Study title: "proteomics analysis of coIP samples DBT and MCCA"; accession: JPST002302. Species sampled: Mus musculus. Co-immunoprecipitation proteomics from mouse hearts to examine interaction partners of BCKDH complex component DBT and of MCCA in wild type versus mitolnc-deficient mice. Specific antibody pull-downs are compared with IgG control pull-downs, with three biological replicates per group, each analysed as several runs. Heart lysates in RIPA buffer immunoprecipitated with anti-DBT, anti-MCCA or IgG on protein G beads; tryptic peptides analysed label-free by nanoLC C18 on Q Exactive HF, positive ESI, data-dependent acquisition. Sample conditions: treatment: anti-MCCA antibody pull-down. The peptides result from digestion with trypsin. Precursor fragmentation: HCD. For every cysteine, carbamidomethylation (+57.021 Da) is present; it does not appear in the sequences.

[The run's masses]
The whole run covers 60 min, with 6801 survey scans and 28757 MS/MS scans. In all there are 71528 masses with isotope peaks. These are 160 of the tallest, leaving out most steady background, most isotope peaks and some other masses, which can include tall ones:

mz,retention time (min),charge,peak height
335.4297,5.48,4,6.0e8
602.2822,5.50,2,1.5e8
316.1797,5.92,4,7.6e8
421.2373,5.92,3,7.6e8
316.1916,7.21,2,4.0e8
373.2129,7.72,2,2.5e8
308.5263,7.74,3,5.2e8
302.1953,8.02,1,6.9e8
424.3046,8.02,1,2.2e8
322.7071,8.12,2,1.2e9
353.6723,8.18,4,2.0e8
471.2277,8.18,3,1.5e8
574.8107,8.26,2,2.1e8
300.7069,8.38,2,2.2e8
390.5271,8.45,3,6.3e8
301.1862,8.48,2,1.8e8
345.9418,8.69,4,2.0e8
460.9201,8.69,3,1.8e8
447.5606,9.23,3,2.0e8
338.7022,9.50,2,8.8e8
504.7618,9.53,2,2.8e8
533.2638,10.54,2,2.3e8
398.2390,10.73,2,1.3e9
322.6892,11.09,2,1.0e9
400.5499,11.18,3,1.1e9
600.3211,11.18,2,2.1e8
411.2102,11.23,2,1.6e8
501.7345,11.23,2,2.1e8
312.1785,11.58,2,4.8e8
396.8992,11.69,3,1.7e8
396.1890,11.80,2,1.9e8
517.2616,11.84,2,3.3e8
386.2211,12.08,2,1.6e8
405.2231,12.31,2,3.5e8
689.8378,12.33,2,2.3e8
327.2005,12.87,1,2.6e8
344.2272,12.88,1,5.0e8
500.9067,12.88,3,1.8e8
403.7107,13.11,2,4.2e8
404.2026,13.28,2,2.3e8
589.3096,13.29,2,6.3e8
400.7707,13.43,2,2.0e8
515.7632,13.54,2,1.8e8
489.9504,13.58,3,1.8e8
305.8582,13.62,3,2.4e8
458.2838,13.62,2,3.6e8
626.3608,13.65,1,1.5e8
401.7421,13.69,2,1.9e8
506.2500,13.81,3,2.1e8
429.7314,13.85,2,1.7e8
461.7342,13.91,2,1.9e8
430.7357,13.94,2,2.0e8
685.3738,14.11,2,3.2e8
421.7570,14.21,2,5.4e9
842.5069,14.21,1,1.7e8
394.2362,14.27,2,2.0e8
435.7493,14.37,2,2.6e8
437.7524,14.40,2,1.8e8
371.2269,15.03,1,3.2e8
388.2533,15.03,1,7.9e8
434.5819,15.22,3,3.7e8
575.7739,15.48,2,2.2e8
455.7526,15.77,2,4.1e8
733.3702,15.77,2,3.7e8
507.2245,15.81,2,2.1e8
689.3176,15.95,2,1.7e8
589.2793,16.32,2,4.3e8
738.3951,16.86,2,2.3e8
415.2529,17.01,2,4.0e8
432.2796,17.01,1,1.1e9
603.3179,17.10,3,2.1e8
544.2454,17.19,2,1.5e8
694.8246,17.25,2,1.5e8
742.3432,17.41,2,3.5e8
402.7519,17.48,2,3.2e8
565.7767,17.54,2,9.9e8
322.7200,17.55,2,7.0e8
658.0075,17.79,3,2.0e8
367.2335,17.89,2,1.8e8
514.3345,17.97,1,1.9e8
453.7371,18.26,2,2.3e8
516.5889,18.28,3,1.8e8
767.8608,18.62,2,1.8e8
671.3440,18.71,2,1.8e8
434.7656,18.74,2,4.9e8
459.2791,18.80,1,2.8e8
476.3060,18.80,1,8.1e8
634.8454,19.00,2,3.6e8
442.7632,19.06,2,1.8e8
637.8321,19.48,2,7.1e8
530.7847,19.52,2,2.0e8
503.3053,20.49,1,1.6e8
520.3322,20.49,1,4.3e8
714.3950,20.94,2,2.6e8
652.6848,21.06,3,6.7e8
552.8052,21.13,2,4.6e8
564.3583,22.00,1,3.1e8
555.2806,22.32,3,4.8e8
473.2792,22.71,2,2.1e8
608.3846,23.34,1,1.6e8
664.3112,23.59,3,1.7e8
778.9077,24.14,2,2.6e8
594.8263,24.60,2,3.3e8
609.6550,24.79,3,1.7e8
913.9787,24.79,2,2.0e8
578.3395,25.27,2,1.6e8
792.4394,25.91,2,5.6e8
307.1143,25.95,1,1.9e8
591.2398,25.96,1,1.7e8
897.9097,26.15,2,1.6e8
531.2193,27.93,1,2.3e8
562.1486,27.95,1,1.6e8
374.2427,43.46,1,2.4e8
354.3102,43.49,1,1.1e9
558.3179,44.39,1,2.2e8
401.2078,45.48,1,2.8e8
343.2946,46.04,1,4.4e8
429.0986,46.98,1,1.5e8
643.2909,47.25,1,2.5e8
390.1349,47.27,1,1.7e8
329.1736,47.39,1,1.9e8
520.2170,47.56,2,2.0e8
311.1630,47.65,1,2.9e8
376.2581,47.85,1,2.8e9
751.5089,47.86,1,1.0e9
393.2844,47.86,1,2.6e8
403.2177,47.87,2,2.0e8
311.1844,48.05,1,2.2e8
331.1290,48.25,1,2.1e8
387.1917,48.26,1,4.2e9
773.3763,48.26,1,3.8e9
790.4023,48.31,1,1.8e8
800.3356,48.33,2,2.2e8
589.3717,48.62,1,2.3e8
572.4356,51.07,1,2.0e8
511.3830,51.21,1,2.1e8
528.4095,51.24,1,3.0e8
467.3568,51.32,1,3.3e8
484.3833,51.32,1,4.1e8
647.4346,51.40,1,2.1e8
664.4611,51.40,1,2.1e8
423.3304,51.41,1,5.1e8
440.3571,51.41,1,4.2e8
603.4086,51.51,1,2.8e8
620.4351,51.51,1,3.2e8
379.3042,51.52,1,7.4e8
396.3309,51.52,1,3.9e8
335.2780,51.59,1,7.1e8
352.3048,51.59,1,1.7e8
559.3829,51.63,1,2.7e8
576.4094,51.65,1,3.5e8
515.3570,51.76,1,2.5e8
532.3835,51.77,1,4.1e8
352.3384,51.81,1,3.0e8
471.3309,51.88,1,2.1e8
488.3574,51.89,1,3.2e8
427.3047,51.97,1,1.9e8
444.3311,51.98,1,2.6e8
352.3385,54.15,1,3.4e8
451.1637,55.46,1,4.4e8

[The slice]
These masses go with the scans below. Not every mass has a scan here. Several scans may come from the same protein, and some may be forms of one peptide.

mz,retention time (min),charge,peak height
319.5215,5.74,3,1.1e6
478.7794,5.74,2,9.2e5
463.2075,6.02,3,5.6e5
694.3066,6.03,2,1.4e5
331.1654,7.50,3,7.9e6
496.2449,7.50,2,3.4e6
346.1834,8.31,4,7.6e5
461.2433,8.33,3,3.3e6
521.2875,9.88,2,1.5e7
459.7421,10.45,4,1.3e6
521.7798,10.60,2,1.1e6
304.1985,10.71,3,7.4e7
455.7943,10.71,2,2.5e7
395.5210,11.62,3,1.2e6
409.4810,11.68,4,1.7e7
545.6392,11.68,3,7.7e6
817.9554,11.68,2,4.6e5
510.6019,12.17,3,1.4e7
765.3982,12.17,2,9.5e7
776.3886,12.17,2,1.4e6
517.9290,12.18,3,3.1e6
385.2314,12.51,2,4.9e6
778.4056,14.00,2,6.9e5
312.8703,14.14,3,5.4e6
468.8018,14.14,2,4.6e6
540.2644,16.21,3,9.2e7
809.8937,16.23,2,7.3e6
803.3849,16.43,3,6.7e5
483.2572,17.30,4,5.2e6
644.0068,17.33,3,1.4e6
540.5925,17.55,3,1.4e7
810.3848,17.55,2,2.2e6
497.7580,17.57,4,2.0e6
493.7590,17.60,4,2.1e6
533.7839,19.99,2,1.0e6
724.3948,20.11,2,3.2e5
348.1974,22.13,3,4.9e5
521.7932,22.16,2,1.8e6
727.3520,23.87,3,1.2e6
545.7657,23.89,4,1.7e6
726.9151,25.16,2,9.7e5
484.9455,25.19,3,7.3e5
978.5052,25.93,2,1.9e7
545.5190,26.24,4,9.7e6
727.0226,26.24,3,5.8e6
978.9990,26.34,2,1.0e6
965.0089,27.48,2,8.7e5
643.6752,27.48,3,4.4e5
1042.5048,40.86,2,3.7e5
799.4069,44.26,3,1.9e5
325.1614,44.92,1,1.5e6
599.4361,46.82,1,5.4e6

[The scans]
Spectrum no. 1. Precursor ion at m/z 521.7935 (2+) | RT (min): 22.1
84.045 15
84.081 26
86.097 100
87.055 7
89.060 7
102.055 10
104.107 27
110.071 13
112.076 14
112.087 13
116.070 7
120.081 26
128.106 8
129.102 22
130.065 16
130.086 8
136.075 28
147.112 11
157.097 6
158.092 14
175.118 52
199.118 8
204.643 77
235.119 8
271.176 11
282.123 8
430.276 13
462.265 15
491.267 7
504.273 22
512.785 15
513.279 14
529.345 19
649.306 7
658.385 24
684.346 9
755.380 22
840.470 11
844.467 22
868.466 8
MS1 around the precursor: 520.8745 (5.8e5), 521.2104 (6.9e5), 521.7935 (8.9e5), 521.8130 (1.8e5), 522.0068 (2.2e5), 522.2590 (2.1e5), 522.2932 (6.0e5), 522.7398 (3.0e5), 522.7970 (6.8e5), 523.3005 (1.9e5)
Plausible peptides: {"[Acetyl]-RWEVAALR": 0.85, "something else": 0.15}
Annotation:
mz,ion
86.10,immonium L/I
175.12,y1
658.39,y6
844.47,y7
755.38,b6
529.35,y5
84.05,immonium E-H2O
512.79,precursor-H2O^2+
158.09,y1-NH3
513.28,precursor-NH3^2+
430.28,y4
112.09,immonium R-NH3
840.47,a7
271.18,y2-NH3
102.06,immonium E
684.35,b5
868.47,b7
199.12,b1

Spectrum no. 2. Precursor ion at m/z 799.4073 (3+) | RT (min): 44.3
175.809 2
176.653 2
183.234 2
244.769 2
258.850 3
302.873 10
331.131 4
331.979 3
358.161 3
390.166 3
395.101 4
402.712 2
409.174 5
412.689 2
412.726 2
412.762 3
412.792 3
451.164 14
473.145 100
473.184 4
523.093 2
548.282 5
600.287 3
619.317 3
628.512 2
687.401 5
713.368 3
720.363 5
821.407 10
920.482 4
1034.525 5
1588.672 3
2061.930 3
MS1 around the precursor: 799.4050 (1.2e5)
Plausible peptides: {"[Acetyl]-SDIEILM[Oxidation]EFLLNVTTAPEFR": 0.35, "something else": 0.65}
Annotation:
mz,ion
821.41,y7
1034.53,y9
548.28,y4
720.36,y6
920.48,y8
600.29,b5
713.37,b6
619.32,y5
358.16,b3

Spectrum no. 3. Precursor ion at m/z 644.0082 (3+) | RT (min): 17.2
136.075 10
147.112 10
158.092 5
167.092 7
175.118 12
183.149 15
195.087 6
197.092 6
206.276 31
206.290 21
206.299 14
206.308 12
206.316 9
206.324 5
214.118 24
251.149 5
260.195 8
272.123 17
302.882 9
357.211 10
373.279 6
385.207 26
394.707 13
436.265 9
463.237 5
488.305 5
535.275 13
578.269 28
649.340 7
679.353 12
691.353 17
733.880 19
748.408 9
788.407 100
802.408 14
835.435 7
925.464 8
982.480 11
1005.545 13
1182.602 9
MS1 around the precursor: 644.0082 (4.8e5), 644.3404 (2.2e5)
Plausible peptides: {"VNIHGGAVSLGHPIGMSGAR": 0.99}
Annotation:
mz,ion
788.41,y8
578.27,y6
214.12,b2
733.88,y16^2+
691.35,y7
802.41,y17^2+
535.28,y17^3+
394.71,y8^2+
1005.55,b11
175.12,y1
982.48,y10
357.21,int VSLG
1182.60,y12
748.41,b8
925.46,y9
835.44,b9
649.34,b7
167.09,int HG-CO
197.09,b2-NH3
195.09,int HG
251.15,int IH
463.24,y9^2+
158.09,y1-NH3

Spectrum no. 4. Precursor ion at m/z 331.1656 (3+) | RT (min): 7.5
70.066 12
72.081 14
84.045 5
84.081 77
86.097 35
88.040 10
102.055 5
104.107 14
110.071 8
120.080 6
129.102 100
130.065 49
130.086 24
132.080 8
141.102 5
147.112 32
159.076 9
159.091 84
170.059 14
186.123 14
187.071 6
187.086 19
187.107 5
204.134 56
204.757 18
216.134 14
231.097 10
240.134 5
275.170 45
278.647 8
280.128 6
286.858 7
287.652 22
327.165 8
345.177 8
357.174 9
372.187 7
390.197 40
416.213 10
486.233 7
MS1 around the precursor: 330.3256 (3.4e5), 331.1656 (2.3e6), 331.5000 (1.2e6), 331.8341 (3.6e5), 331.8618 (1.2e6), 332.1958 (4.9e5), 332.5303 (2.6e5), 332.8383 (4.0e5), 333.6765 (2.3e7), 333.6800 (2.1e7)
Plausible peptides: {"SKEAWDAGK": 0.99}
Annotation:
mz,ion
129.10,y1-H2O
159.09,immonium W
84.08,immonium K-NH3
204.13,y2
275.17,y3
390.20,y4
147.11,y1
130.09,y1-NH3
186.12,y2-H2O
216.13,b2
88.04,immonium D
416.21,b4
159.08,int DA-CO
345.18,b3
327.17,b3-H2O
372.19,y4-H2O
280.13,y5-NH3^2+
187.07,int DA
102.06,immonium E
84.05,immonium E-H2O
187.11,y2-NH3

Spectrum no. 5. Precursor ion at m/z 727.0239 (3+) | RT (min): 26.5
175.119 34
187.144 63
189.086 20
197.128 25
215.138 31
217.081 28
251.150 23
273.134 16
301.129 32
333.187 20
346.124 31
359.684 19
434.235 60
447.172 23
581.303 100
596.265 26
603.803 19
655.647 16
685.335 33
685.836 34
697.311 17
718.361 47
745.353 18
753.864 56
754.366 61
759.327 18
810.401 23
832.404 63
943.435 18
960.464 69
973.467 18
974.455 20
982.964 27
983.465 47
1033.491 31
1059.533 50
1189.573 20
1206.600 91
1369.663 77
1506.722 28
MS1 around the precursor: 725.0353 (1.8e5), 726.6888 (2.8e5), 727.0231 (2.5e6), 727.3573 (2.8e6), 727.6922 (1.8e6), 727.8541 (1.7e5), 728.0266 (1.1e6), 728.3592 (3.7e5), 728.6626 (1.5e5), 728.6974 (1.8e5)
Plausible peptides: {"ITSEELHYFVQNHFTSAR": 0.99}
Annotation:
mz,ion
581.30,y5
1206.60,y10
1369.66,y11
960.46,y8
187.14,a2
832.40,y7
754.37,y12^2+ 13C
434.24,y4
753.86,y12^2+
1059.53,y9
983.47,y16^2+ 13C
718.36,y6
685.84,y11^2+ 13C
175.12,y1
685.34,y11^2+
301.13,int HY
215.14,b2
346.12,int SEE
1033.49,y17^2+
217.08,int SE
1506.72,y12
982.96,y16^2+
197.13,b2-H2O
251.15,int LH
810.40,b7
447.17,int TSEE
974.46,y16-NH3^2+
1189.57,y10-NH3
333.19,y3
189.09,int TS
359.68,y6^2+
603.80,y10^2+
745.35,y12-NH3^2+
973.47,b8
943.44,y8-NH3
655.65,y16^3+
273.13,int HY-CO

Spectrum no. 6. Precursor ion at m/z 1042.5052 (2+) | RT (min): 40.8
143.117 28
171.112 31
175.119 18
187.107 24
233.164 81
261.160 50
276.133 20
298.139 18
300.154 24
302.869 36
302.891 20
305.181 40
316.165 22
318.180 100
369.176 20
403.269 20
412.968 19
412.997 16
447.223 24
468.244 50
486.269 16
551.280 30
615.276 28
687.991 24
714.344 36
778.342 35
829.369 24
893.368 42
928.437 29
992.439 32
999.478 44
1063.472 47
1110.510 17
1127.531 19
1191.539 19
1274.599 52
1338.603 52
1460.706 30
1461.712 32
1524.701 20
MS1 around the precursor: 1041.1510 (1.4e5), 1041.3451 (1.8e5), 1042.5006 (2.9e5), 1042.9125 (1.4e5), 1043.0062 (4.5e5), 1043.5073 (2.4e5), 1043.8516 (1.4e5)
Plausible peptides: {"FIGLESVFQAVDYM[Oxidation]YTGK": 0.99}
Annotation:
mz,ion
318.18,b3
233.16,a2
1338.60,y11
1274.60,y11-CH4SO
468.24,y4
261.16,b2
1063.47,y9
999.48,y9-CH4SO
893.37,y7
305.18,y3
714.34,y6-CH4SO
778.34,y6
992.44,y8
1461.71,y13-CH4SO 13C
171.11,int IG
551.28,y5-CH4SO
1460.71,y13-CH4SO
928.44,y8-CH4SO
143.12,int IG-CO
615.28,y5
829.37,y7-CH4SO
187.11,y2-NH3
300.15,int GLE
1524.70,y13
276.13,int FQ
1191.54,y10
1127.53,y10-CH4SO

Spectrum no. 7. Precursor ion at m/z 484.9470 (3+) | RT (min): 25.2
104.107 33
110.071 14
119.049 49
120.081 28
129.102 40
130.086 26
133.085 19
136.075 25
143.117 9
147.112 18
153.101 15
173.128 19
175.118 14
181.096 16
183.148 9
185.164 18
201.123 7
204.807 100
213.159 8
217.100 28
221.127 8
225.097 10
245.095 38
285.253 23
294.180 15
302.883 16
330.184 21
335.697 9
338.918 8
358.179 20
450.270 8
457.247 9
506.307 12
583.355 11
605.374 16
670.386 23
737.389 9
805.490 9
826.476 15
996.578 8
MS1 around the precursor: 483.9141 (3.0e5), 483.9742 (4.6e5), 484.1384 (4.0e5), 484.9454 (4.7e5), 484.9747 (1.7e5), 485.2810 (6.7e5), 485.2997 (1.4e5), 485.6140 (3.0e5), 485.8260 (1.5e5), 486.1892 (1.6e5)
Plausible peptides: {"[Delta:H(2)C(2)]-M[Oxidation]ALVGLGVSHSVLK": 0.85, "something else": 0.15}
Annotation:
mz,ion
129.10,y1-H2O
245.10,b2
217.10,a2
130.09,y1-NH3
670.39,y6
330.18,a3
358.18,b3
147.11,y1
181.10,b2-CH4SO
826.48,y8
294.18,b3-CH4SO
110.07,immonium H
583.36,y5
457.25,b4
335.70,y6^2+
450.27,b5-CH4SO
996.58,y10

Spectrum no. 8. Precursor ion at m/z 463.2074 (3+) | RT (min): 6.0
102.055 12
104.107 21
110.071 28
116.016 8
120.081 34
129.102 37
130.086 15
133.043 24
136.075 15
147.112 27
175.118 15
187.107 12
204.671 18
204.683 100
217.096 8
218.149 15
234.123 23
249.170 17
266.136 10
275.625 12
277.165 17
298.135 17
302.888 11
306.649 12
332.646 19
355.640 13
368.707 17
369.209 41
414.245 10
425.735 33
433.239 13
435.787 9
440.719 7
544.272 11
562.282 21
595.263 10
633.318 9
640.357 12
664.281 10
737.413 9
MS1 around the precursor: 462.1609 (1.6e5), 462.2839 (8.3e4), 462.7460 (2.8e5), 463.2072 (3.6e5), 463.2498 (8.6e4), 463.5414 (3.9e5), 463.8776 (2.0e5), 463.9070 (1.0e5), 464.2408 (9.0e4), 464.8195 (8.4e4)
Plausible peptides: {"[Delta:H(2)C(2)]-IHM[Oxidation]GNCAENTAK": 0.85, "something else": 0.15}
Annotation:
mz,ion
129.10,y1-H2O
110.07,immonium H
147.11,y1
133.04,immonium C(cam)
562.28,y5
277.17,b2
298.14,b5^2+
249.17,a2
130.09,y1-NH3
218.15,y2
433.24,y4
102.06,immonium E
544.27,y5-H2O
595.26,b5
633.32,y6

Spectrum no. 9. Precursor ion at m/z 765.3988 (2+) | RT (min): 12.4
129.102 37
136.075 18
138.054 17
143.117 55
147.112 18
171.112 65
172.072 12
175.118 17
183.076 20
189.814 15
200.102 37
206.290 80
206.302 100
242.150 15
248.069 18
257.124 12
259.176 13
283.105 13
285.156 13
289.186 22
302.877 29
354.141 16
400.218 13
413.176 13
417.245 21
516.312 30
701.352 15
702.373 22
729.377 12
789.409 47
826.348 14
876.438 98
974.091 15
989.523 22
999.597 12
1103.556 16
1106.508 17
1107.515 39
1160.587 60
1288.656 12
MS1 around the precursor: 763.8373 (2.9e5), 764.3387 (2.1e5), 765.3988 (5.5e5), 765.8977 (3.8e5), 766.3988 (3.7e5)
Plausible peptides: {"AVAQGNLSSADVQAAK": 0.99}
Annotation:
mz,ion
876.44,y9
171.11,b2
1160.59,y12
143.12,a2
789.41,y8
200.10,int AQ
129.10,y1-H2O
516.31,y5
702.37,y7
289.19,y3
989.52,y10
417.25,y4
147.11,y1
1103.56,y11
242.15,b3
285.16,int GNL
400.22,y4-NH3
172.07,int GN
257.12,int AQG
1288.66,y13

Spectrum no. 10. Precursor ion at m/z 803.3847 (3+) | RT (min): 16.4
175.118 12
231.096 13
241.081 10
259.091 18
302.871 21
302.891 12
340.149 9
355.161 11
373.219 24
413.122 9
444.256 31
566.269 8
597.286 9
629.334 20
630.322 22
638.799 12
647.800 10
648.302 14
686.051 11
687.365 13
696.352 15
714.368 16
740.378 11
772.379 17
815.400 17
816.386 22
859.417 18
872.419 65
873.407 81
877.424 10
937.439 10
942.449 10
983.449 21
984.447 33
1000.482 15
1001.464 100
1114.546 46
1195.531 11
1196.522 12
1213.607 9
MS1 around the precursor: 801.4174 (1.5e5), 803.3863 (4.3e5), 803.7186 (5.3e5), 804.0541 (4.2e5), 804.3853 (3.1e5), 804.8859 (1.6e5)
Plausible peptides: {"EEVKEVYM[Oxidation]GNVIQ[Deamidated]GGEGQAPTR": 0.65, "EEVKEVYM[Oxidation]GNVIQGGEGQ[Deamidated]APTR": 0.30}
Annotation for the leading candidate:
mz,ion
1001.46,y10
872.42,y9
1114.55,y11
984.45,y10-NH3
444.26,y4
373.22,y3
983.45,y10-H2O
629.33,y6
259.09,b2
859.42,b7-H2O
815.40,y8
714.37,b6
696.35,b6-H2O
648.30,b11^2+ 13C
231.10,a2
638.80,b11-H2O^2+
175.12,y1
1195.53,b10
241.08,b2-H2O
877.42,b7
647.80,b11^2+
1213.61,y12
340.15,b3-H2O
597.29,b5-H2O

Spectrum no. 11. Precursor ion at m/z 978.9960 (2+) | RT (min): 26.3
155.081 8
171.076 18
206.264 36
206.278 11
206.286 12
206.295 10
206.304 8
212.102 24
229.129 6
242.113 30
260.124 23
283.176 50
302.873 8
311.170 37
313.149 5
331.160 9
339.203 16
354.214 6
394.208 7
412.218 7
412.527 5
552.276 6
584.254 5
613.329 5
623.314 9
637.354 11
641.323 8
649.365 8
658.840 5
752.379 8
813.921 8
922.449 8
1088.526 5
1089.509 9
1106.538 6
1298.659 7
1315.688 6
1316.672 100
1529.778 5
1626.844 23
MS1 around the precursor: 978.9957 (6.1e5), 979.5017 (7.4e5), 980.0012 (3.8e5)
Plausible peptides: {"TSAAPGGVPLQPQ[Deamidated]DLEFTK": 0.75, "TSAAPGGVPLQ[Deamidated]PQDLEFTK": 0.15}
Annotation for the leading candidate:
mz,ion
1316.67,y11
311.17,int PGGV
242.11,b3-H2O
212.10,int PGG
1626.84,y15
260.12,b3
171.08,b2-H2O
339.20,int PLQ
637.35,y5
623.31,b8-H2O
331.16,b4
1089.51,y9-NH3
641.32,b8
155.08,int PG
752.38,y6
813.92,y15^2+
1298.66,y11-H2O
1106.54,y9
658.84,y11^2+
313.15,b4-H2O
1529.78,y14
613.33,a8
584.25,int PQ[Deamidated]DLE
1088.53,y9-H2O

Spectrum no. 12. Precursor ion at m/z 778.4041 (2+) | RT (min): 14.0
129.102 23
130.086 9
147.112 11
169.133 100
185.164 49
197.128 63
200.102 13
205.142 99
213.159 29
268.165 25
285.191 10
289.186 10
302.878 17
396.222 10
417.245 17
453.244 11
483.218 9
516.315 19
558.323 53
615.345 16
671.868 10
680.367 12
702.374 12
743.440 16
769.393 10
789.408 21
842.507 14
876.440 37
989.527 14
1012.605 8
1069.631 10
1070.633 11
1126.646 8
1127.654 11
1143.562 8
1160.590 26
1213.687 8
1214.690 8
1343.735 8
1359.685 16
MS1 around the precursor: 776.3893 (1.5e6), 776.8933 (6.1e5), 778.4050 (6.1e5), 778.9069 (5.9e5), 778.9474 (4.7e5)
Compared with scan 9, the neutral mass is about 26.01 Da heavier. Shared peaks include scan 9's y3, y4, y5, y7, y8, y9, y10 and y12. Shifted by that mass: that scan's b2 to 197.13, b3 to 268.17.
Plausible peptides: {"[Delta:H(2)C(2)]-AVAQGNLSSADVQAAK": 0.80, "something else": 0.20}
Annotation:
mz,ion
169.13,a2
197.13,b2
876.44,y9
1160.59,y12
268.17,b3
129.10,y1-H2O
789.41,y8
516.32,y5
417.25,y4
1359.69,y14
989.53,y10
200.10,int AQ
702.37,y7
680.37,b7
147.11,y1
453.24,b5
396.22,b4
289.19,y3
769.39,precursor-H2O^2+
130.09,y1-NH3
1143.56,y12-NH3

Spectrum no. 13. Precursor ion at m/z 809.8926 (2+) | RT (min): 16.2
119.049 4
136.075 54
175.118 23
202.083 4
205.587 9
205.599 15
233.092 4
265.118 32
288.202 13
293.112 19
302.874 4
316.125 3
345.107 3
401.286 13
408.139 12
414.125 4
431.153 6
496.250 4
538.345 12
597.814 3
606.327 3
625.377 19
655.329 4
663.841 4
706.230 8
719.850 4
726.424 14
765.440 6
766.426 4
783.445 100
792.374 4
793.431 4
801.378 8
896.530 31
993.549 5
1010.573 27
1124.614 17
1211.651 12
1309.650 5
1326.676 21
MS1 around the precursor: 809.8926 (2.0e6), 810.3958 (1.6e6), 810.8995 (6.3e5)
Plausible peptides: {"YEDSNNLGTSHLLR": 0.99}
Annotation:
mz,ion
783.45,y7
136.08,immonium Y
265.12,a2
896.53,y8
1010.57,y9
175.12,y1
1326.68,y12
293.11,b2
625.38,y5
1124.61,y10
726.42,y6
288.20,y2
401.29,y3
408.14,b3
1211.65,y11
538.35,y4
706.23,b6-NH3
801.38,precursor-NH3^2+
431.15,int DSNN
765.44,y7-H2O
1309.65,y12-NH3
993.55,y9-NH3
202.08,int SN
663.84,y12^2+
655.33,y12-NH3^2+
766.43,y7-NH3
719.85,y13-NH3^2+
316.13,int SNN
606.33,y11^2+
597.81,y11-NH3^2+

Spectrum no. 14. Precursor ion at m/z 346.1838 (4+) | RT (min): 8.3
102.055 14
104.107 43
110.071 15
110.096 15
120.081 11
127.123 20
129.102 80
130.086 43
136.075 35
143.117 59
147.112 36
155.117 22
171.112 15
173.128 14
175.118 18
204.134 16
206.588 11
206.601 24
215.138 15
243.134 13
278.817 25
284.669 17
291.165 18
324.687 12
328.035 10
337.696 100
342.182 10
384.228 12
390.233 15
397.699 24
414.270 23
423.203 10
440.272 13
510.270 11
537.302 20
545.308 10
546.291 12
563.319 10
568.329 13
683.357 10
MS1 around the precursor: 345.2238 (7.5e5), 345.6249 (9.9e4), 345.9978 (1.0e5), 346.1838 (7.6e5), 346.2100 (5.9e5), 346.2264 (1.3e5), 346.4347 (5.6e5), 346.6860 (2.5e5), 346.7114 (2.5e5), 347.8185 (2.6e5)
Plausible peptides: {"GLLEASQDGAHRK": 0.90}
Annotation:
mz,ion
129.10,y1-H2O
143.12,a2
130.09,y1-NH3
147.11,y1
397.70,y7-NH3^2+
284.67,y5^2+
110.07,immonium H
171.11,b2
102.06,immonium E
568.33,y5
440.27,y3
683.36,y6
342.18,y6^2+

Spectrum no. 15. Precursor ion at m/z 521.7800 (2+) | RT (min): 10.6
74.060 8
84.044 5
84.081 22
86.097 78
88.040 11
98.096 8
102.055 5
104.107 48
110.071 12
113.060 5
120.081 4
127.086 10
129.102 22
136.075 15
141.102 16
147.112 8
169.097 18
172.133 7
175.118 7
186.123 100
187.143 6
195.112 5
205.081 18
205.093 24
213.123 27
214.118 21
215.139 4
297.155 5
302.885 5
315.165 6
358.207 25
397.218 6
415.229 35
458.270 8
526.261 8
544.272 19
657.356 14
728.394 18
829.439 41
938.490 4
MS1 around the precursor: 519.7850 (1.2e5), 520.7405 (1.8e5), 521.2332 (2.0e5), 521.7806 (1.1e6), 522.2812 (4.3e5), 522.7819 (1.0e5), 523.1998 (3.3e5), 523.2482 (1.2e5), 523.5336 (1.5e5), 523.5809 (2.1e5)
Plausible peptides: {"NVTAIQ[Deamidated]GPGGK": 0.99}
Annotation:
mz,ion
186.12,a2
86.10,immonium L/I
829.44,y9
415.23,y5
358.21,y4
129.10,y1-H2O
84.08,immonium K-NH3
214.12,b2
544.27,y6
728.39,y8
657.36,y7
147.11,y1
74.06,immonium T
315.17,b3
297.16,b3-H2O

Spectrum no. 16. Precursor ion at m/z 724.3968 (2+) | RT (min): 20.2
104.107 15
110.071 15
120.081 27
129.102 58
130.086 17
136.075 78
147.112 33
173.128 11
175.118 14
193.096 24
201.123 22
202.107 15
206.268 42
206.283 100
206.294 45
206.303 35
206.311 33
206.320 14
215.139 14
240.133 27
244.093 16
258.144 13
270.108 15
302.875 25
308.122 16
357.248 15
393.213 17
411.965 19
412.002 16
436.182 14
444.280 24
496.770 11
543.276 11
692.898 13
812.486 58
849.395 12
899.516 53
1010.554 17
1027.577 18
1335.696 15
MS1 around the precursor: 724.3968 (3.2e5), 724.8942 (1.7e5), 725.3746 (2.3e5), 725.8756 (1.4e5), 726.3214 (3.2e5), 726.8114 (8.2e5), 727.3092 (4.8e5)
Plausible peptides: {"ISGYQSPTGLSPIK": 0.90}
Annotation:
mz,ion
136.08,immonium Y
129.10,y1-H2O
812.49,y8
899.52,y9
147.11,y1
240.13,b3-H2O
444.28,y4
201.12,b2
1027.58,y10
130.09,y1-NH3
1010.55,y10-NH3
308.12,int SGY
357.25,y3
436.18,int SGYQ
258.14,b3
173.13,a2

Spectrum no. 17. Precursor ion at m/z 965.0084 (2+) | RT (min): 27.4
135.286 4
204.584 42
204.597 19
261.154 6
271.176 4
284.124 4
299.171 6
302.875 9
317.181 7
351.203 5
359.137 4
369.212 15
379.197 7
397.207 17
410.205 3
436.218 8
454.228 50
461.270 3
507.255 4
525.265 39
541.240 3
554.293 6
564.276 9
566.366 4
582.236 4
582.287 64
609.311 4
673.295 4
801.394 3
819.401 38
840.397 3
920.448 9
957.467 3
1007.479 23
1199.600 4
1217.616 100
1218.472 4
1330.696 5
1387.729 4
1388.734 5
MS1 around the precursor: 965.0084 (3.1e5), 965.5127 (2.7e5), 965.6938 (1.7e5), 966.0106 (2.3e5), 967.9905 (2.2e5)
Plausible peptides: {"QATLGAGLPISTPCTTVNK": 0.90}
Annotation:
mz,ion
1217.62,y11
582.29,b7-NH3
454.23,b5-NH3
525.27,b6-NH3
819.40,y7
1007.48,y9
397.21,b4-NH3
920.45,y8
261.15,y2
299.17,int LGAG
1388.73,y13 13C
1330.70,y12
284.12,b3-NH3
1199.60,y11-H2O
1387.73,y13
609.31,y11^2+
673.30,int PCTTVN
359.14,int TPC
461.27,y4
801.39,y7-H2O

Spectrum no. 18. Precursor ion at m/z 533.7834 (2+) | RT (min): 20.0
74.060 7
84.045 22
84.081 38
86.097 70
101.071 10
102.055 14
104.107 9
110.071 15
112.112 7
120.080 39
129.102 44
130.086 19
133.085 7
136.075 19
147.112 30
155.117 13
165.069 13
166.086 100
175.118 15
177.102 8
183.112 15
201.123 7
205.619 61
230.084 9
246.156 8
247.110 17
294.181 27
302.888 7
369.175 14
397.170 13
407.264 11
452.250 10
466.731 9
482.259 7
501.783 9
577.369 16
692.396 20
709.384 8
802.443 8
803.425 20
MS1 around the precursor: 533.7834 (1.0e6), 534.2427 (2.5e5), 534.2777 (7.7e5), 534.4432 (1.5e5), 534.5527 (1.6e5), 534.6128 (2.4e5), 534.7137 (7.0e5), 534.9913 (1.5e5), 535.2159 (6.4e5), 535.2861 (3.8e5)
Plausible peptides: {"VM[Oxidation]QN[Deamidated]GLLFK": 0.99}
Annotation:
mz,ion
86.10,immonium L/I
129.10,y1-H2O
120.08,immonium F
84.08,immonium K-NH3
147.11,y1
294.18,y2
84.05,immonium Q-NH3
803.43,y7-NH3
692.40,y6
130.09,y1-NH3
247.11,b2
577.37,y5
183.11,b2-CH4SO
407.26,y3
101.07,immonium Q
501.78,precursor-CH4SO^2+
709.38,b7-CH4SO

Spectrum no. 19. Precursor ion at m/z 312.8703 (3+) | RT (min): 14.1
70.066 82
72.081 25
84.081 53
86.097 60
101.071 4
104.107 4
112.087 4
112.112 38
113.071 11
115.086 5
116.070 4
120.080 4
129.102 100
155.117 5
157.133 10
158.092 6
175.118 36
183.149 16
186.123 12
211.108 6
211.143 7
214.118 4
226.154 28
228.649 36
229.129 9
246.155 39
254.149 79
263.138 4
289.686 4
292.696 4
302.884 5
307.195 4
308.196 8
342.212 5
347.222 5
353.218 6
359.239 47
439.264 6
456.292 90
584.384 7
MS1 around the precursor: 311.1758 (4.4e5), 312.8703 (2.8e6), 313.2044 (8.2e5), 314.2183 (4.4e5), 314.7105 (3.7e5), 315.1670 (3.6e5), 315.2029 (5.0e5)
Plausible peptides: {"[Delta:H(2)C(2)]-LNVKPLAR": 0.90}
Annotation:
mz,ion
456.29,y4
70.07,immonium P
254.15,b2
86.10,immonium L/I
84.08,immonium K-NH3
359.24,y3
246.16,y2
112.11,a1
228.65,y4^2+
175.12,y1
226.15,a2
72.08,immonium V
183.15,int PL-CO
186.12,int NV-CO
229.13,y2-NH3
584.38,y5
211.14,int PL
158.09,y1-NH3
439.26,y4-NH3
353.22,b3
342.21,y3-NH3
112.09,immonium R-NH3
292.70,y5^2+
214.12,int NV
289.69,b5^2+
307.20,precursor-NH3^3+

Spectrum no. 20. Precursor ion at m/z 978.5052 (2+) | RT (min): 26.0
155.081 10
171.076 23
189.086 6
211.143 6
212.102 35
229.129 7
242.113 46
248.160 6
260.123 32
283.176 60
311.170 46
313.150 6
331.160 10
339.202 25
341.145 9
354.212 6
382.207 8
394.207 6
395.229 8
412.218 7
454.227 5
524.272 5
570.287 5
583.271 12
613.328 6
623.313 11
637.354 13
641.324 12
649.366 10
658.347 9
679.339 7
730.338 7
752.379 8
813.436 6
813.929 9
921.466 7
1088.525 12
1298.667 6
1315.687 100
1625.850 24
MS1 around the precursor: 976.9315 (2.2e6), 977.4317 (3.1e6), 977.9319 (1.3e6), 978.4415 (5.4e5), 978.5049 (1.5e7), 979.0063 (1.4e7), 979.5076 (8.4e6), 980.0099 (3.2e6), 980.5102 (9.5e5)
Plausible peptides: {"TSAAPGGVPLQPQDLEFTK": 0.99}
Annotation:
mz,ion
1315.69,y11
242.11,b3-H2O
311.17,int PGGV
212.10,int PGG
260.12,b3
339.20,int PLQ
1625.85,y15
171.08,b2-H2O
637.35,y5
583.27,int PQDLE
641.32,b8
1088.53,y9-NH3
623.31,b8-H2O
155.08,int PG
331.16,b4
658.35,y11^2+
341.15,int PQD
752.38,y6
395.23,y3
679.34,int PLQPQD
730.34,int PQDLEF
813.44,y15^2+
189.09,b2
1298.67,y11-NH3
313.15,b4-H2O
248.16,y2
613.33,a8
211.14,int PL
454.23,int PQDL
524.27,y4

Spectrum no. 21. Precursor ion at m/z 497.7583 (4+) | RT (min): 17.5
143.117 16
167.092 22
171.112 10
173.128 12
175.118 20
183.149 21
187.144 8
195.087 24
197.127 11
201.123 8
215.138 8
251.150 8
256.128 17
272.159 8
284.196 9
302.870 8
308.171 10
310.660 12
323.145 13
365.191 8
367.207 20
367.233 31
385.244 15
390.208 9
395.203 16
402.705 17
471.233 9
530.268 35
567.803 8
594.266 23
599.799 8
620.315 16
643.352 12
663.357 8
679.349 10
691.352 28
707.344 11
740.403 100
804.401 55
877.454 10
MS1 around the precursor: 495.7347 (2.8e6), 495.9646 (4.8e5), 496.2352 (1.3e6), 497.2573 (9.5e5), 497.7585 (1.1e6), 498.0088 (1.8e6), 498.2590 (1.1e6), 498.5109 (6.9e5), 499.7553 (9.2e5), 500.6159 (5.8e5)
Plausible peptides: {"[Acetyl]-VNIHGGAVSLGHPIGM[Oxidation]SGAR": 0.90}
Annotation:
mz,ion
740.40,y8-CH4SO
804.40,y8
530.27,y6-CH4SO
691.35,b7
594.27,y6
175.12,y1
402.71,y8^2+
256.13,b2
395.20,int SLGH
620.32,b6
323.15,int HGGA
643.35,y7-CH4SO
310.66,b6^2+
707.34,y7
308.17,int IHG
877.45,b9
390.21,y4
471.23,y9^2+
663.36,a7
365.19,int NIH
599.80,y12^2+
567.80,y12-CH4SO^2+

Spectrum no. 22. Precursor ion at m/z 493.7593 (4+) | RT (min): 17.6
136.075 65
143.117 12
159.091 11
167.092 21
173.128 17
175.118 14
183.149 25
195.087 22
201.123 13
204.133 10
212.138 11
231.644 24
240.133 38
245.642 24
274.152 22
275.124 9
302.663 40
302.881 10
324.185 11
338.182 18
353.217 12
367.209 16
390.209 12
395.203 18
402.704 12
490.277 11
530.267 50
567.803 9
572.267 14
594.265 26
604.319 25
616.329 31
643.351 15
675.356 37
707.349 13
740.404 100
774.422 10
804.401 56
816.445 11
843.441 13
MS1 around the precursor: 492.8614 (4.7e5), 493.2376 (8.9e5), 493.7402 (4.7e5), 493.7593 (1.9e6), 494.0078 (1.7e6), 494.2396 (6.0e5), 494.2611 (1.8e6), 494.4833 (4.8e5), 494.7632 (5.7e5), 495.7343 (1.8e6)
Relative to scan 21, the neutral mass is about 16.00 Da lighter. The peaks in common include that scan's y1, y4, y6, y7, y8 and y8^2+. Moved by the same mass, divided by the ion's charge: scan 21's b2 to 240.13, b6 to 604.32, b6^2+ to 302.66, b7 to 675.36.
Plausible peptides: {"[Delta:H(2)C(2)]-VNIHGGAVSLGHPIGM[Oxidation]SGAR": 0.90}
Annotation:
mz,ion
740.40,y8-CH4SO
804.40,y8
530.27,b5-NH3
302.66,b6^2+
240.13,b2
675.36,b7
594.27,y6
604.32,b6
245.64,b4^2+
274.15,b5^2+
195.09,int HG
167.09,int HG-CO
395.20,int SLGH
338.18,b7^2+
173.13,int SL-CO
643.35,y7-CH4SO
175.12,y1
843.44,b9-H2O
201.12,int SL
707.35,y7
353.22,b3
390.21,y4
402.70,y8^2+
212.14,a2
490.28,b4
774.42,b8

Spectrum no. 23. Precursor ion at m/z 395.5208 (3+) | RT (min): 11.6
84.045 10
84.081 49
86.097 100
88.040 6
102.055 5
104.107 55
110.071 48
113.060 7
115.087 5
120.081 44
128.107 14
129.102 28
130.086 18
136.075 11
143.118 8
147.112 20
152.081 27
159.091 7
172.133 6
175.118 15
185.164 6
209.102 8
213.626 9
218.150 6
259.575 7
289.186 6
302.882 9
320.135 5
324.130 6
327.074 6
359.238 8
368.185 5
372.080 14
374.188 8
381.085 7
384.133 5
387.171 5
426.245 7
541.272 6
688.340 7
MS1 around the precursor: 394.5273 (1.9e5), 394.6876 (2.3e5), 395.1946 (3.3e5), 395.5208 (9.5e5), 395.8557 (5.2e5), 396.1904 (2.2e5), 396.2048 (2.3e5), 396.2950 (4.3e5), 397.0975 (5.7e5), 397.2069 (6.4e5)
Plausible peptides: {"[Acetyl]-HM[Oxidation]GLFDHAAK": 0.85, "something else": 0.15}
Annotation:
mz,ion
86.10,immonium L/I
84.08,immonium K-NH3
110.07,immonium H
120.08,immonium F
129.10,y1-H2O
152.08,a1
147.11,y1
130.09,y1-NH3
213.63,y4^2+
374.19,precursor-CH4SO^3+
209.10,int HA
688.34,y6
426.25,y4
324.13,int DHA
541.27,y5
218.15,y2
289.19,y3
88.04,immonium D
384.13,b3
320.14,b3-CH4SO

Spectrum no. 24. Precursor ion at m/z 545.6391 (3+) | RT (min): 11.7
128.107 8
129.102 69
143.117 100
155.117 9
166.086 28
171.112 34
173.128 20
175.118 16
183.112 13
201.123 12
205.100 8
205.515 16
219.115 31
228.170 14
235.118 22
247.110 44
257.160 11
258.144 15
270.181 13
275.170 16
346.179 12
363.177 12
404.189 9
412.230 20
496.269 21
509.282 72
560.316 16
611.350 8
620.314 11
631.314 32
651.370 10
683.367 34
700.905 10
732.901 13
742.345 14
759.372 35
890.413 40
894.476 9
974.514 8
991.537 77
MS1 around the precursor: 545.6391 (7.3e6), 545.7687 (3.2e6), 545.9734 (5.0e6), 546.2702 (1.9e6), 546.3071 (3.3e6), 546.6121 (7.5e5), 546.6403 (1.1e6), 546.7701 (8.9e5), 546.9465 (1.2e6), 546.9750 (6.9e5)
Plausible peptides: {"GLVM[Oxidation]VKPGSIQPHQK": 0.99}
Annotation:
mz,ion
143.12,a2
991.54,y9
509.28,y4
129.10,y1-H2O
247.11,int VM[Oxidation]
171.11,b2
683.37,y12^2+
219.12,int VM[Oxidation]-CO
235.12,int PH
496.27,y9^2+
412.23,y3
173.13,int SI-CO
275.17,y2
560.32,y10^2+
258.14,y2-NH3
228.17,int VK
183.11,int SI-H2O
732.90,y13^2+
270.18,b3
201.12,int SI
363.18,int QPH
346.18,int VM[Oxidation]V
620.31,y5-NH3
257.16,y2-H2O
700.91,y13-CH4SO^2+
651.37,y12-CH4SO^2+
894.48,y8

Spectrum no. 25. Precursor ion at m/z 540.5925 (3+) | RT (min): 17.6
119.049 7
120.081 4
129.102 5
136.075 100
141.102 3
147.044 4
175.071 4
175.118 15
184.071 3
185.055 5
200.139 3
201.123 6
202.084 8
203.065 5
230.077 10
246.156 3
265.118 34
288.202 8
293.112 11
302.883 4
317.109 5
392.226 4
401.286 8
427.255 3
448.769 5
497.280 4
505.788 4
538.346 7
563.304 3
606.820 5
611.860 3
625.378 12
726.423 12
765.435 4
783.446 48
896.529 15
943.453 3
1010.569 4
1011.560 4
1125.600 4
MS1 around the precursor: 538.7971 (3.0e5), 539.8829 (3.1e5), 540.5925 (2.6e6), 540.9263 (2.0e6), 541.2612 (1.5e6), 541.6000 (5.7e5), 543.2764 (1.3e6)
Relative to scan 13, the neutral mass is about 0.99 Da heavier. The peaks in common include scan 13's y2, y3, y4, y5, y6, y7, y8 and y9. Moved by the same mass, divided by the ion's charge: scan 13's y10 to 1125.60, y11^2+ to 606.82.
Plausible peptides: {"YEDSN[Deamidated]NLGTSHLLR": 0.90, "YEDSNN[Deamidated]LGTSHLLR": 0.05}
Annotation for the leading candidate:
mz,ion
136.08,immonium Y
783.45,y7
265.12,a2
896.53,y8
175.12,y1
625.38,y5
726.42,y6
293.11,b2
230.08,int N[Deamidated]N
401.29,y3
288.20,y2
202.08,int N[Deamidated]N-CO
538.35,y4
185.06,int DS-H2O
317.11,int SN[Deamidated]N
448.77,y8^2+
606.82,y11^2+
203.07,int DS
1010.57,y9
765.44,y7-H2O
1125.60,y10
175.07,int DS-CO
505.79,y9^2+
497.28,y9-NH3^2+
392.23,y7^2+
563.30,y10^2+

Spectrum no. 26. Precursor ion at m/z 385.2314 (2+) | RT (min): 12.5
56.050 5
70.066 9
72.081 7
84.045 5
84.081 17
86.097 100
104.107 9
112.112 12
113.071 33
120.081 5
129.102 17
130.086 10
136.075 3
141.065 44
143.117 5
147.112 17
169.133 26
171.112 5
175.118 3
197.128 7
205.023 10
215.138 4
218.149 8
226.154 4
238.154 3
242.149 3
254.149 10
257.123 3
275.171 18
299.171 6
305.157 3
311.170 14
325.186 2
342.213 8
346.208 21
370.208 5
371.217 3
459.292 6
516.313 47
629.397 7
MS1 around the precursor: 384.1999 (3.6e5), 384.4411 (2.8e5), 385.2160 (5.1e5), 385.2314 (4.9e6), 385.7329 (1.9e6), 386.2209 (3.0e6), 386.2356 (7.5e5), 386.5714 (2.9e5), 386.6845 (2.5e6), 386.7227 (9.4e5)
Plausible peptides: {"[Delta:H(2)C(2)]-GGLGLAGAK": 0.90}
Annotation:
mz,ion
86.10,immonium L/I
516.31,y6
141.07,b2
113.07,a2
346.21,y4
275.17,y3
129.10,y1-H2O
84.08,immonium K-NH3
147.11,y1
311.17,b4
130.09,y1-NH3
254.15,b3
218.15,y2
629.40,y7
459.29,y5
299.17,int GLAG
143.12,int GL-CO
84.05,b1
56.05,a1
171.11,int GL
226.15,a3
242.15,int GLA

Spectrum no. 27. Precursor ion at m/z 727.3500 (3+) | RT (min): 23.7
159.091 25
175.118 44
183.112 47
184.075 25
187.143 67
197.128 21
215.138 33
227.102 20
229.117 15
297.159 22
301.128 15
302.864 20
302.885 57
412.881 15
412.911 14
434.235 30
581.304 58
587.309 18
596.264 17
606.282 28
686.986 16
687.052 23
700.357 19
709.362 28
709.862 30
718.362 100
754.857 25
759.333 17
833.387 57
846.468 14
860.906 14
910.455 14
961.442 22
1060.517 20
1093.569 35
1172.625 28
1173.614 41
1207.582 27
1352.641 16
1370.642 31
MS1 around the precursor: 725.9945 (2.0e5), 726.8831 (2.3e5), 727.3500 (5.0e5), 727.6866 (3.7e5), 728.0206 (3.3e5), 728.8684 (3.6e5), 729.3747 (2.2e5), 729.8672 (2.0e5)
Compared with scan 5, this peptide measures about 0.98 Da heavier. The peaks in common include that scan's b2, y1, y4, y5 and y6. Shifted by that mass: that scan's y7 to 833.39, y8 to 961.44, y9 to 1060.52, y10 to 1207.58, y11 to 1370.64.
Plausible peptides: {"ITSEELHYFVQN[Deamidated]HFTSAR": 0.98}
Annotation:
mz,ion
718.36,y6
187.14,a2
581.30,y5
833.39,y7
175.12,y1
215.14,b2
1370.64,y11
434.24,y4
1207.58,y10
961.44,y8
197.13,b2-H2O
1060.52,y9
700.36,y6-H2O
1352.64,y11-H2O
301.13,int HY

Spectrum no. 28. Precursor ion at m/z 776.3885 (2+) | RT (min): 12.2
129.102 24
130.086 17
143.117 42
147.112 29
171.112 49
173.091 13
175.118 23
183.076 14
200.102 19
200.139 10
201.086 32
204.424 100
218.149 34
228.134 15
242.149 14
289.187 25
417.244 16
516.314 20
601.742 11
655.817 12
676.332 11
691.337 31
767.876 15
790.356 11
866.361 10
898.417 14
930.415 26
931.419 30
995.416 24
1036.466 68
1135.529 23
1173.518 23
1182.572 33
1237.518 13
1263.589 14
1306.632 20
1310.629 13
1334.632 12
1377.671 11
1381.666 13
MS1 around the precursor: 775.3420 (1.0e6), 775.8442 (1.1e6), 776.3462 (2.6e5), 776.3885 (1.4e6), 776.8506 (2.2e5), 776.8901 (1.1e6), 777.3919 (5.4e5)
Compared with scan 9, this peptide measures about 21.98 Da heavier. Shared peaks include scan 9's b2, b3, y1, y3, y4 and y5. Shifted by that mass: scan 9's y9 to 898.42, y12 to 1182.57, y13 to 1310.63.
Plausible peptides: {"AVAQGNLSSADVQAAK + a sodium ion in place of a proton (+21.982 Da) (site open)": 0.90}
Annotation:
mz,ion
1036.47,b11
171.11,b2
143.12,a2
218.15,y2
1182.57,y12
691.34,y14^2+
147.11,y1
289.19,y3
129.10,y1-H2O
1135.53,b12
516.31,y5
1306.63,a14
200.10,int AQ
130.09,y1-NH3
417.24,y4
228.13,int NL
767.88,precursor-NH3^2+
898.42,y9
1263.59,b13
242.15,b3
1310.63,y13
1381.67,y14
655.82,y13^2+
1334.63,b14
200.14,y2-H2O

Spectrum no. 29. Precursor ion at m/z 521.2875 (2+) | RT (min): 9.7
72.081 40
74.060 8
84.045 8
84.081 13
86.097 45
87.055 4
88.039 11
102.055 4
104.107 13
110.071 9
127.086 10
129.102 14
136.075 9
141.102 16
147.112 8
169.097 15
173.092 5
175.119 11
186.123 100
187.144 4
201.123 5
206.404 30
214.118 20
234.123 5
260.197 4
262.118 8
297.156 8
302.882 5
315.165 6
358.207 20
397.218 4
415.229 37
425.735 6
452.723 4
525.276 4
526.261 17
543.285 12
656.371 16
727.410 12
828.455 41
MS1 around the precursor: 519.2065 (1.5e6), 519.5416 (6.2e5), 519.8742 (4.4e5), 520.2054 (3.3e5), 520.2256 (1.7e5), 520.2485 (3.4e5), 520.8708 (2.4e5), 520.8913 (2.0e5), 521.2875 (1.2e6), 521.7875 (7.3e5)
Relative to scan 15, this peptide measures about 0.98 Da lighter. The peaks in common include that scan's b2, b3, y1, y4 and y5. Moved by the same mass: that scan's y6 to 543.29, y7 to 656.37, y8 to 727.41, y9 to 828.46.
Plausible peptides: {"NVTAIQGPGGK": 0.99}
Annotation:
mz,ion
186.12,a2
86.10,immonium L/I
828.46,y9
72.08,immonium V
415.23,y5
358.21,y4
214.12,b2
526.26,y6-NH3
656.37,y7
129.10,y1-H2O
84.08,immonium K-NH3
543.29,y6
727.41,y8
84.05,immonium Q-NH3
74.06,immonium T
297.16,b3-H2O
147.11,y1
315.17,b3
173.09,int TA
201.12,int VT
87.06,a1

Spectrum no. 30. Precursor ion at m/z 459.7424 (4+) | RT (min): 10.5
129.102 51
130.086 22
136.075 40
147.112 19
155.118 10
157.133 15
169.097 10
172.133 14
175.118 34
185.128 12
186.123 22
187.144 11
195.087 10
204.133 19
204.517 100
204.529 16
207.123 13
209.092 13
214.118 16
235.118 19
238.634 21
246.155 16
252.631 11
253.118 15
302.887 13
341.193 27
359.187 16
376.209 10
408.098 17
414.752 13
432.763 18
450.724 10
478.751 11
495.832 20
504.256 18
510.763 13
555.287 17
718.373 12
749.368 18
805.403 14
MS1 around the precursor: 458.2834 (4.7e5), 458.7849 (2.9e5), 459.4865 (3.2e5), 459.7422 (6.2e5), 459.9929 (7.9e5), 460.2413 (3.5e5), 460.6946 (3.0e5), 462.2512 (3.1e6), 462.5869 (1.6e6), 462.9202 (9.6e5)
Plausible peptides: {"[Delta:H(2)C(2)]-DKPHVNVGTIGHVDHGK": 0.85, "something else": 0.15}
Annotation:
mz,ion
129.10,y1-H2O
341.19,y3
186.12,y2-H2O
130.09,y1-NH3
204.13,y2
147.11,y1
504.26,b4
749.37,y7
555.29,y5
359.19,b6^2+
253.12,b2-NH3
510.76,y10^2+
478.75,b9-H2O^2+
252.63,b4^2+

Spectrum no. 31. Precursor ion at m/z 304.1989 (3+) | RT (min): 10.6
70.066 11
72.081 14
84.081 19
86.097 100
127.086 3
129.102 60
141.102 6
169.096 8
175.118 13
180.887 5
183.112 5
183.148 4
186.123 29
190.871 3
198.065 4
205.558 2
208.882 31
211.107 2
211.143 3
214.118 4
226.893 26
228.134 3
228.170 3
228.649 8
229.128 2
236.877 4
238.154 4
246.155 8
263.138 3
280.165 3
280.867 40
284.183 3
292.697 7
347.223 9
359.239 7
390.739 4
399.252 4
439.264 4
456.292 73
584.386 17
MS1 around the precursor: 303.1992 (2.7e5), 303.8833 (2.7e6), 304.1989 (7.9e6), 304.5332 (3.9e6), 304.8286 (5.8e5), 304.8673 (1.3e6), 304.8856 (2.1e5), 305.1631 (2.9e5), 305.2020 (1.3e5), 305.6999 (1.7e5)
Compared with scan 19, the neutral mass is about 26.01 Da lighter. The peaks in common include scan 19's y1, y2, y3, y4, y4^2+, y5 and y5^2+. Moved by the same mass: scan 19's b2 to 228.13.
Plausible peptides: {"LNVKPLAR": 0.99}
Annotation:
mz,ion
86.10,immonium L/I
456.29,y4
186.12,int NV-CO
84.08,immonium K-NH3
584.39,y5
72.08,immonium V
175.12,y1
70.07,immonium P
246.16,y2
228.65,y4^2+
292.70,y5^2+
359.24,y3
439.26,y4-NH3
183.15,int PL-CO
399.25,y7^2+
390.74,y7-NH3^2+
214.12,int NV
284.18,y5-NH3^2+
211.14,int PL
228.13,b2
228.17,int VK
229.13,y2-NH3
211.11,b2-NH3

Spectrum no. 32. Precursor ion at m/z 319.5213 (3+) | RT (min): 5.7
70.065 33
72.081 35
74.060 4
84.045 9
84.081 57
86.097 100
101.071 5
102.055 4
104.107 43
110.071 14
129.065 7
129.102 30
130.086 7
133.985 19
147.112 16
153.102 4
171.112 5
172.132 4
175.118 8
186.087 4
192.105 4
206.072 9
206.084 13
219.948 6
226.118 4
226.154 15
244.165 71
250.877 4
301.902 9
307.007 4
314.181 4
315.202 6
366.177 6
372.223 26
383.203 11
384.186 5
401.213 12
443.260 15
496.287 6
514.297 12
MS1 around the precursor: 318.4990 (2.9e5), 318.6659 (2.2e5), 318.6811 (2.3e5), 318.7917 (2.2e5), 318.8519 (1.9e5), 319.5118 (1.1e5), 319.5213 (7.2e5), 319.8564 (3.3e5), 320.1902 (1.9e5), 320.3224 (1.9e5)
Plausible peptides: {"KNASLAGAPK": 0.99}
Annotation:
mz,ion
86.10,immonium L/I
244.17,y2
84.08,immonium K-NH3
70.07,immonium P
129.10,y1-H2O
372.22,y4
147.11,y1
443.26,y5
226.15,y2-H2O
401.21,b4
514.30,b5
383.20,b4-H2O
130.09,y1-NH3
129.07,int AG
315.20,y3
496.29,b5-H2O
101.07,int AG-CO
384.19,b4-NH3
192.11,b4-H2O^2+
74.06,y1^2+
226.12,b2-NH3
314.18,b3
186.09,int NA

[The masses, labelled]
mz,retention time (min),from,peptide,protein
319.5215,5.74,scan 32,KNASLAGAPK,Pdk2
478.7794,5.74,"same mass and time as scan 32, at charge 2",KNASLAGAPK,Pdk2
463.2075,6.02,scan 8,[Delta:H(2)C(2)]-IHM[Oxidation]GNCAENTAK,Acat1
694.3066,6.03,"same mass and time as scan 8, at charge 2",[Delta:H(2)C(2)]-IHM[Oxidation]GNCAENTAK,Acat1
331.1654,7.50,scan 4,SKEAWDAGK,Acat1
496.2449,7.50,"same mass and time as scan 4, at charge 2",SKEAWDAGK,Acat1
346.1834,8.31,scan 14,GLLEASQDGAHRK,Hhatl
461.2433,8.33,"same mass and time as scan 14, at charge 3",GLLEASQDGAHRK,Hhatl
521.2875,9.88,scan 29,NVTAIQGPGGK,Idh3a
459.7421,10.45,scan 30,[Delta:H(2)C(2)]-DKPHVNVGTIGHVDHGK,Tufm
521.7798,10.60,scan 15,NVTAIQ[Deamidated]GPGGK,Idh3a
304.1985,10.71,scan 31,LNVKPLAR,Acat1
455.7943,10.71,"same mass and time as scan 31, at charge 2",LNVKPLAR,Acat1
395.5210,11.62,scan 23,[Acetyl]-HM[Oxidation]GLFDHAAK,Idh3a
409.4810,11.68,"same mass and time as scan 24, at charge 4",GLVM[Oxidation]VKPGSIQPHQK,Tufm
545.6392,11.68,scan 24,GLVM[Oxidation]VKPGSIQPHQK,Tufm
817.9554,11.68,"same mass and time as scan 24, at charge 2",GLVM[Oxidation]VKPGSIQPHQK,Tufm
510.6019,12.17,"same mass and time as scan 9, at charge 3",AVAQGNLSSADVQAAK,Uqcrc2
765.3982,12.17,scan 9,AVAQGNLSSADVQAAK,Uqcrc2
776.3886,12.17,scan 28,"AVAQGNLSSADVQAAK plus a sodium ion in place of a proton (+21.982 Da), site not determined",Uqcrc2
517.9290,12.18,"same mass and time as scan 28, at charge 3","AVAQGNLSSADVQAAK plus a sodium ion in place of a proton (+21.982 Da), site not determined",Uqcrc2
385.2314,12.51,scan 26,[Delta:H(2)C(2)]-GGLGLAGAK,Uqcrc2
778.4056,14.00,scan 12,[Delta:H(2)C(2)]-AVAQGNLSSADVQAAK (uncertain),"Uqcrc2, if the peptide is right"
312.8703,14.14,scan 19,[Delta:H(2)C(2)]-LNVKPLAR,Acat1
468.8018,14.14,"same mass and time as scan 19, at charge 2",[Delta:H(2)C(2)]-LNVKPLAR,Acat1
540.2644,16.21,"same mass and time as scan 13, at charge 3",YEDSNNLGTSHLLR,Uqcrc2
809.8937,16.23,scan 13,YEDSNNLGTSHLLR,Uqcrc2
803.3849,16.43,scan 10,EEVKEVYM[Oxidation]GNVIQ[Deamidated]GGEGQAPTR (site uncertain),Acat1
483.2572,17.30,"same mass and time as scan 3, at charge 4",VNIHGGAVSLGHPIGMSGAR,Acat1
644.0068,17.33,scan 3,VNIHGGAVSLGHPIGMSGAR,Acat1
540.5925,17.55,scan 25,YEDSN[Deamidated]NLGTSHLLR (site uncertain),Uqcrc2
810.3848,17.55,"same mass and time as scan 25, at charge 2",YEDSN[Deamidated]NLGTSHLLR (site uncertain),Uqcrc2
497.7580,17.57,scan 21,[Acetyl]-VNIHGGAVSLGHPIGM[Oxidation]SGAR,Acat1
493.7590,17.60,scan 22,[Delta:H(2)C(2)]-VNIHGGAVSLGHPIGM[Oxidation]SGAR,Acat1
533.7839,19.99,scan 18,VM[Oxidation]QN[Deamidated]GLLFK,Gpd1l
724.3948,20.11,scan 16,ISGYQSPTGLSPIK,Ptgr3
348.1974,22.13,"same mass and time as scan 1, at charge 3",[Acetyl]-RWEVAALR,Uqcrc2
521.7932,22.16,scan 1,[Acetyl]-RWEVAALR,Uqcrc2
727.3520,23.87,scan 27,ITSEELHYFVQN[Deamidated]HFTSAR,Uqcrc2
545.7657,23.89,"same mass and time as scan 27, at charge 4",ITSEELHYFVQN[Deamidated]HFTSAR,Uqcrc2
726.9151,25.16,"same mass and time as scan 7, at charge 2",[Delta:H(2)C(2)]-M[Oxidation]ALVGLGVSHSVLK,Uqcrc2
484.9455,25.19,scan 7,[Delta:H(2)C(2)]-M[Oxidation]ALVGLGVSHSVLK,Uqcrc2
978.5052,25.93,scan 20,TSAAPGGVPLQPQDLEFTK,Uqcrc2
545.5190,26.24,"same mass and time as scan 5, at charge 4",ITSEELHYFVQNHFTSAR,Uqcrc2
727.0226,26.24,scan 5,ITSEELHYFVQNHFTSAR,Uqcrc2
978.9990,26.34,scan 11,TSAAPGGVPLQPQ[Deamidated]DLEFTK (site uncertain),Uqcrc2
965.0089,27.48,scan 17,QATLGAGLPISTPCTTVNK,Acat1
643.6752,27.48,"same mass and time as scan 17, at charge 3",QATLGAGLPISTPCTTVNK,Acat1
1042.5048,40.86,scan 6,FIGLESVFQAVDYM[Oxidation]YTGK,Ptgr3
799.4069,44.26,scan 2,[Acetyl]-SDIEILM[Oxidation]EFLLNVTTAPEFR (only a guess),"Uqcrc2, if the peptide is right"
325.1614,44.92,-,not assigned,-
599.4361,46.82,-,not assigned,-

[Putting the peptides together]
- Scans 1, 5, 7, 9, 11, 13, 20, 25, 26, 27 and 28: 7 peptides of Cytochrome b-c1 complex subunit 2, mitochondrial (Uqcrc2, Q9DB77). These scans cover residues 24-42, 71-84, 148-155, 200-231, 242-250 and 360-375 of its 453 residues. Scans 2 and 12 may belong here too.
- Scans 3, 4, 8, 10, 17, 19, 21, 22 and 31: 6 peptides of Acetyl-CoA acetyltransferase, mitochondrial (Acat1, Q8QZT1). These scans cover residues 81-121, 188-199, 219-227, 301-308 and 371-390 of its 424 residues.
- Scans 6 and 16: 2 peptides of Prostaglandin reductase-3 (Ptgr3, Q8BGC4). These scans cover residues 272-285 and 343-360 of its 377 residues.
- Scans 15, 23 and 29: 2 peptides of Isocitrate dehydrogenase [NAD] subunit alpha, mitochondrial (Idh3a, Q9D6R2). These scans cover residues 67-77 and 317-326 of its 366 residues.
- Scans 24 and 30: 2 peptides of Elongation factor Tu, mitochondrial (Tufm, Q8BFR5). These scans cover residues 54-70 and 337-351 of its 452 residues.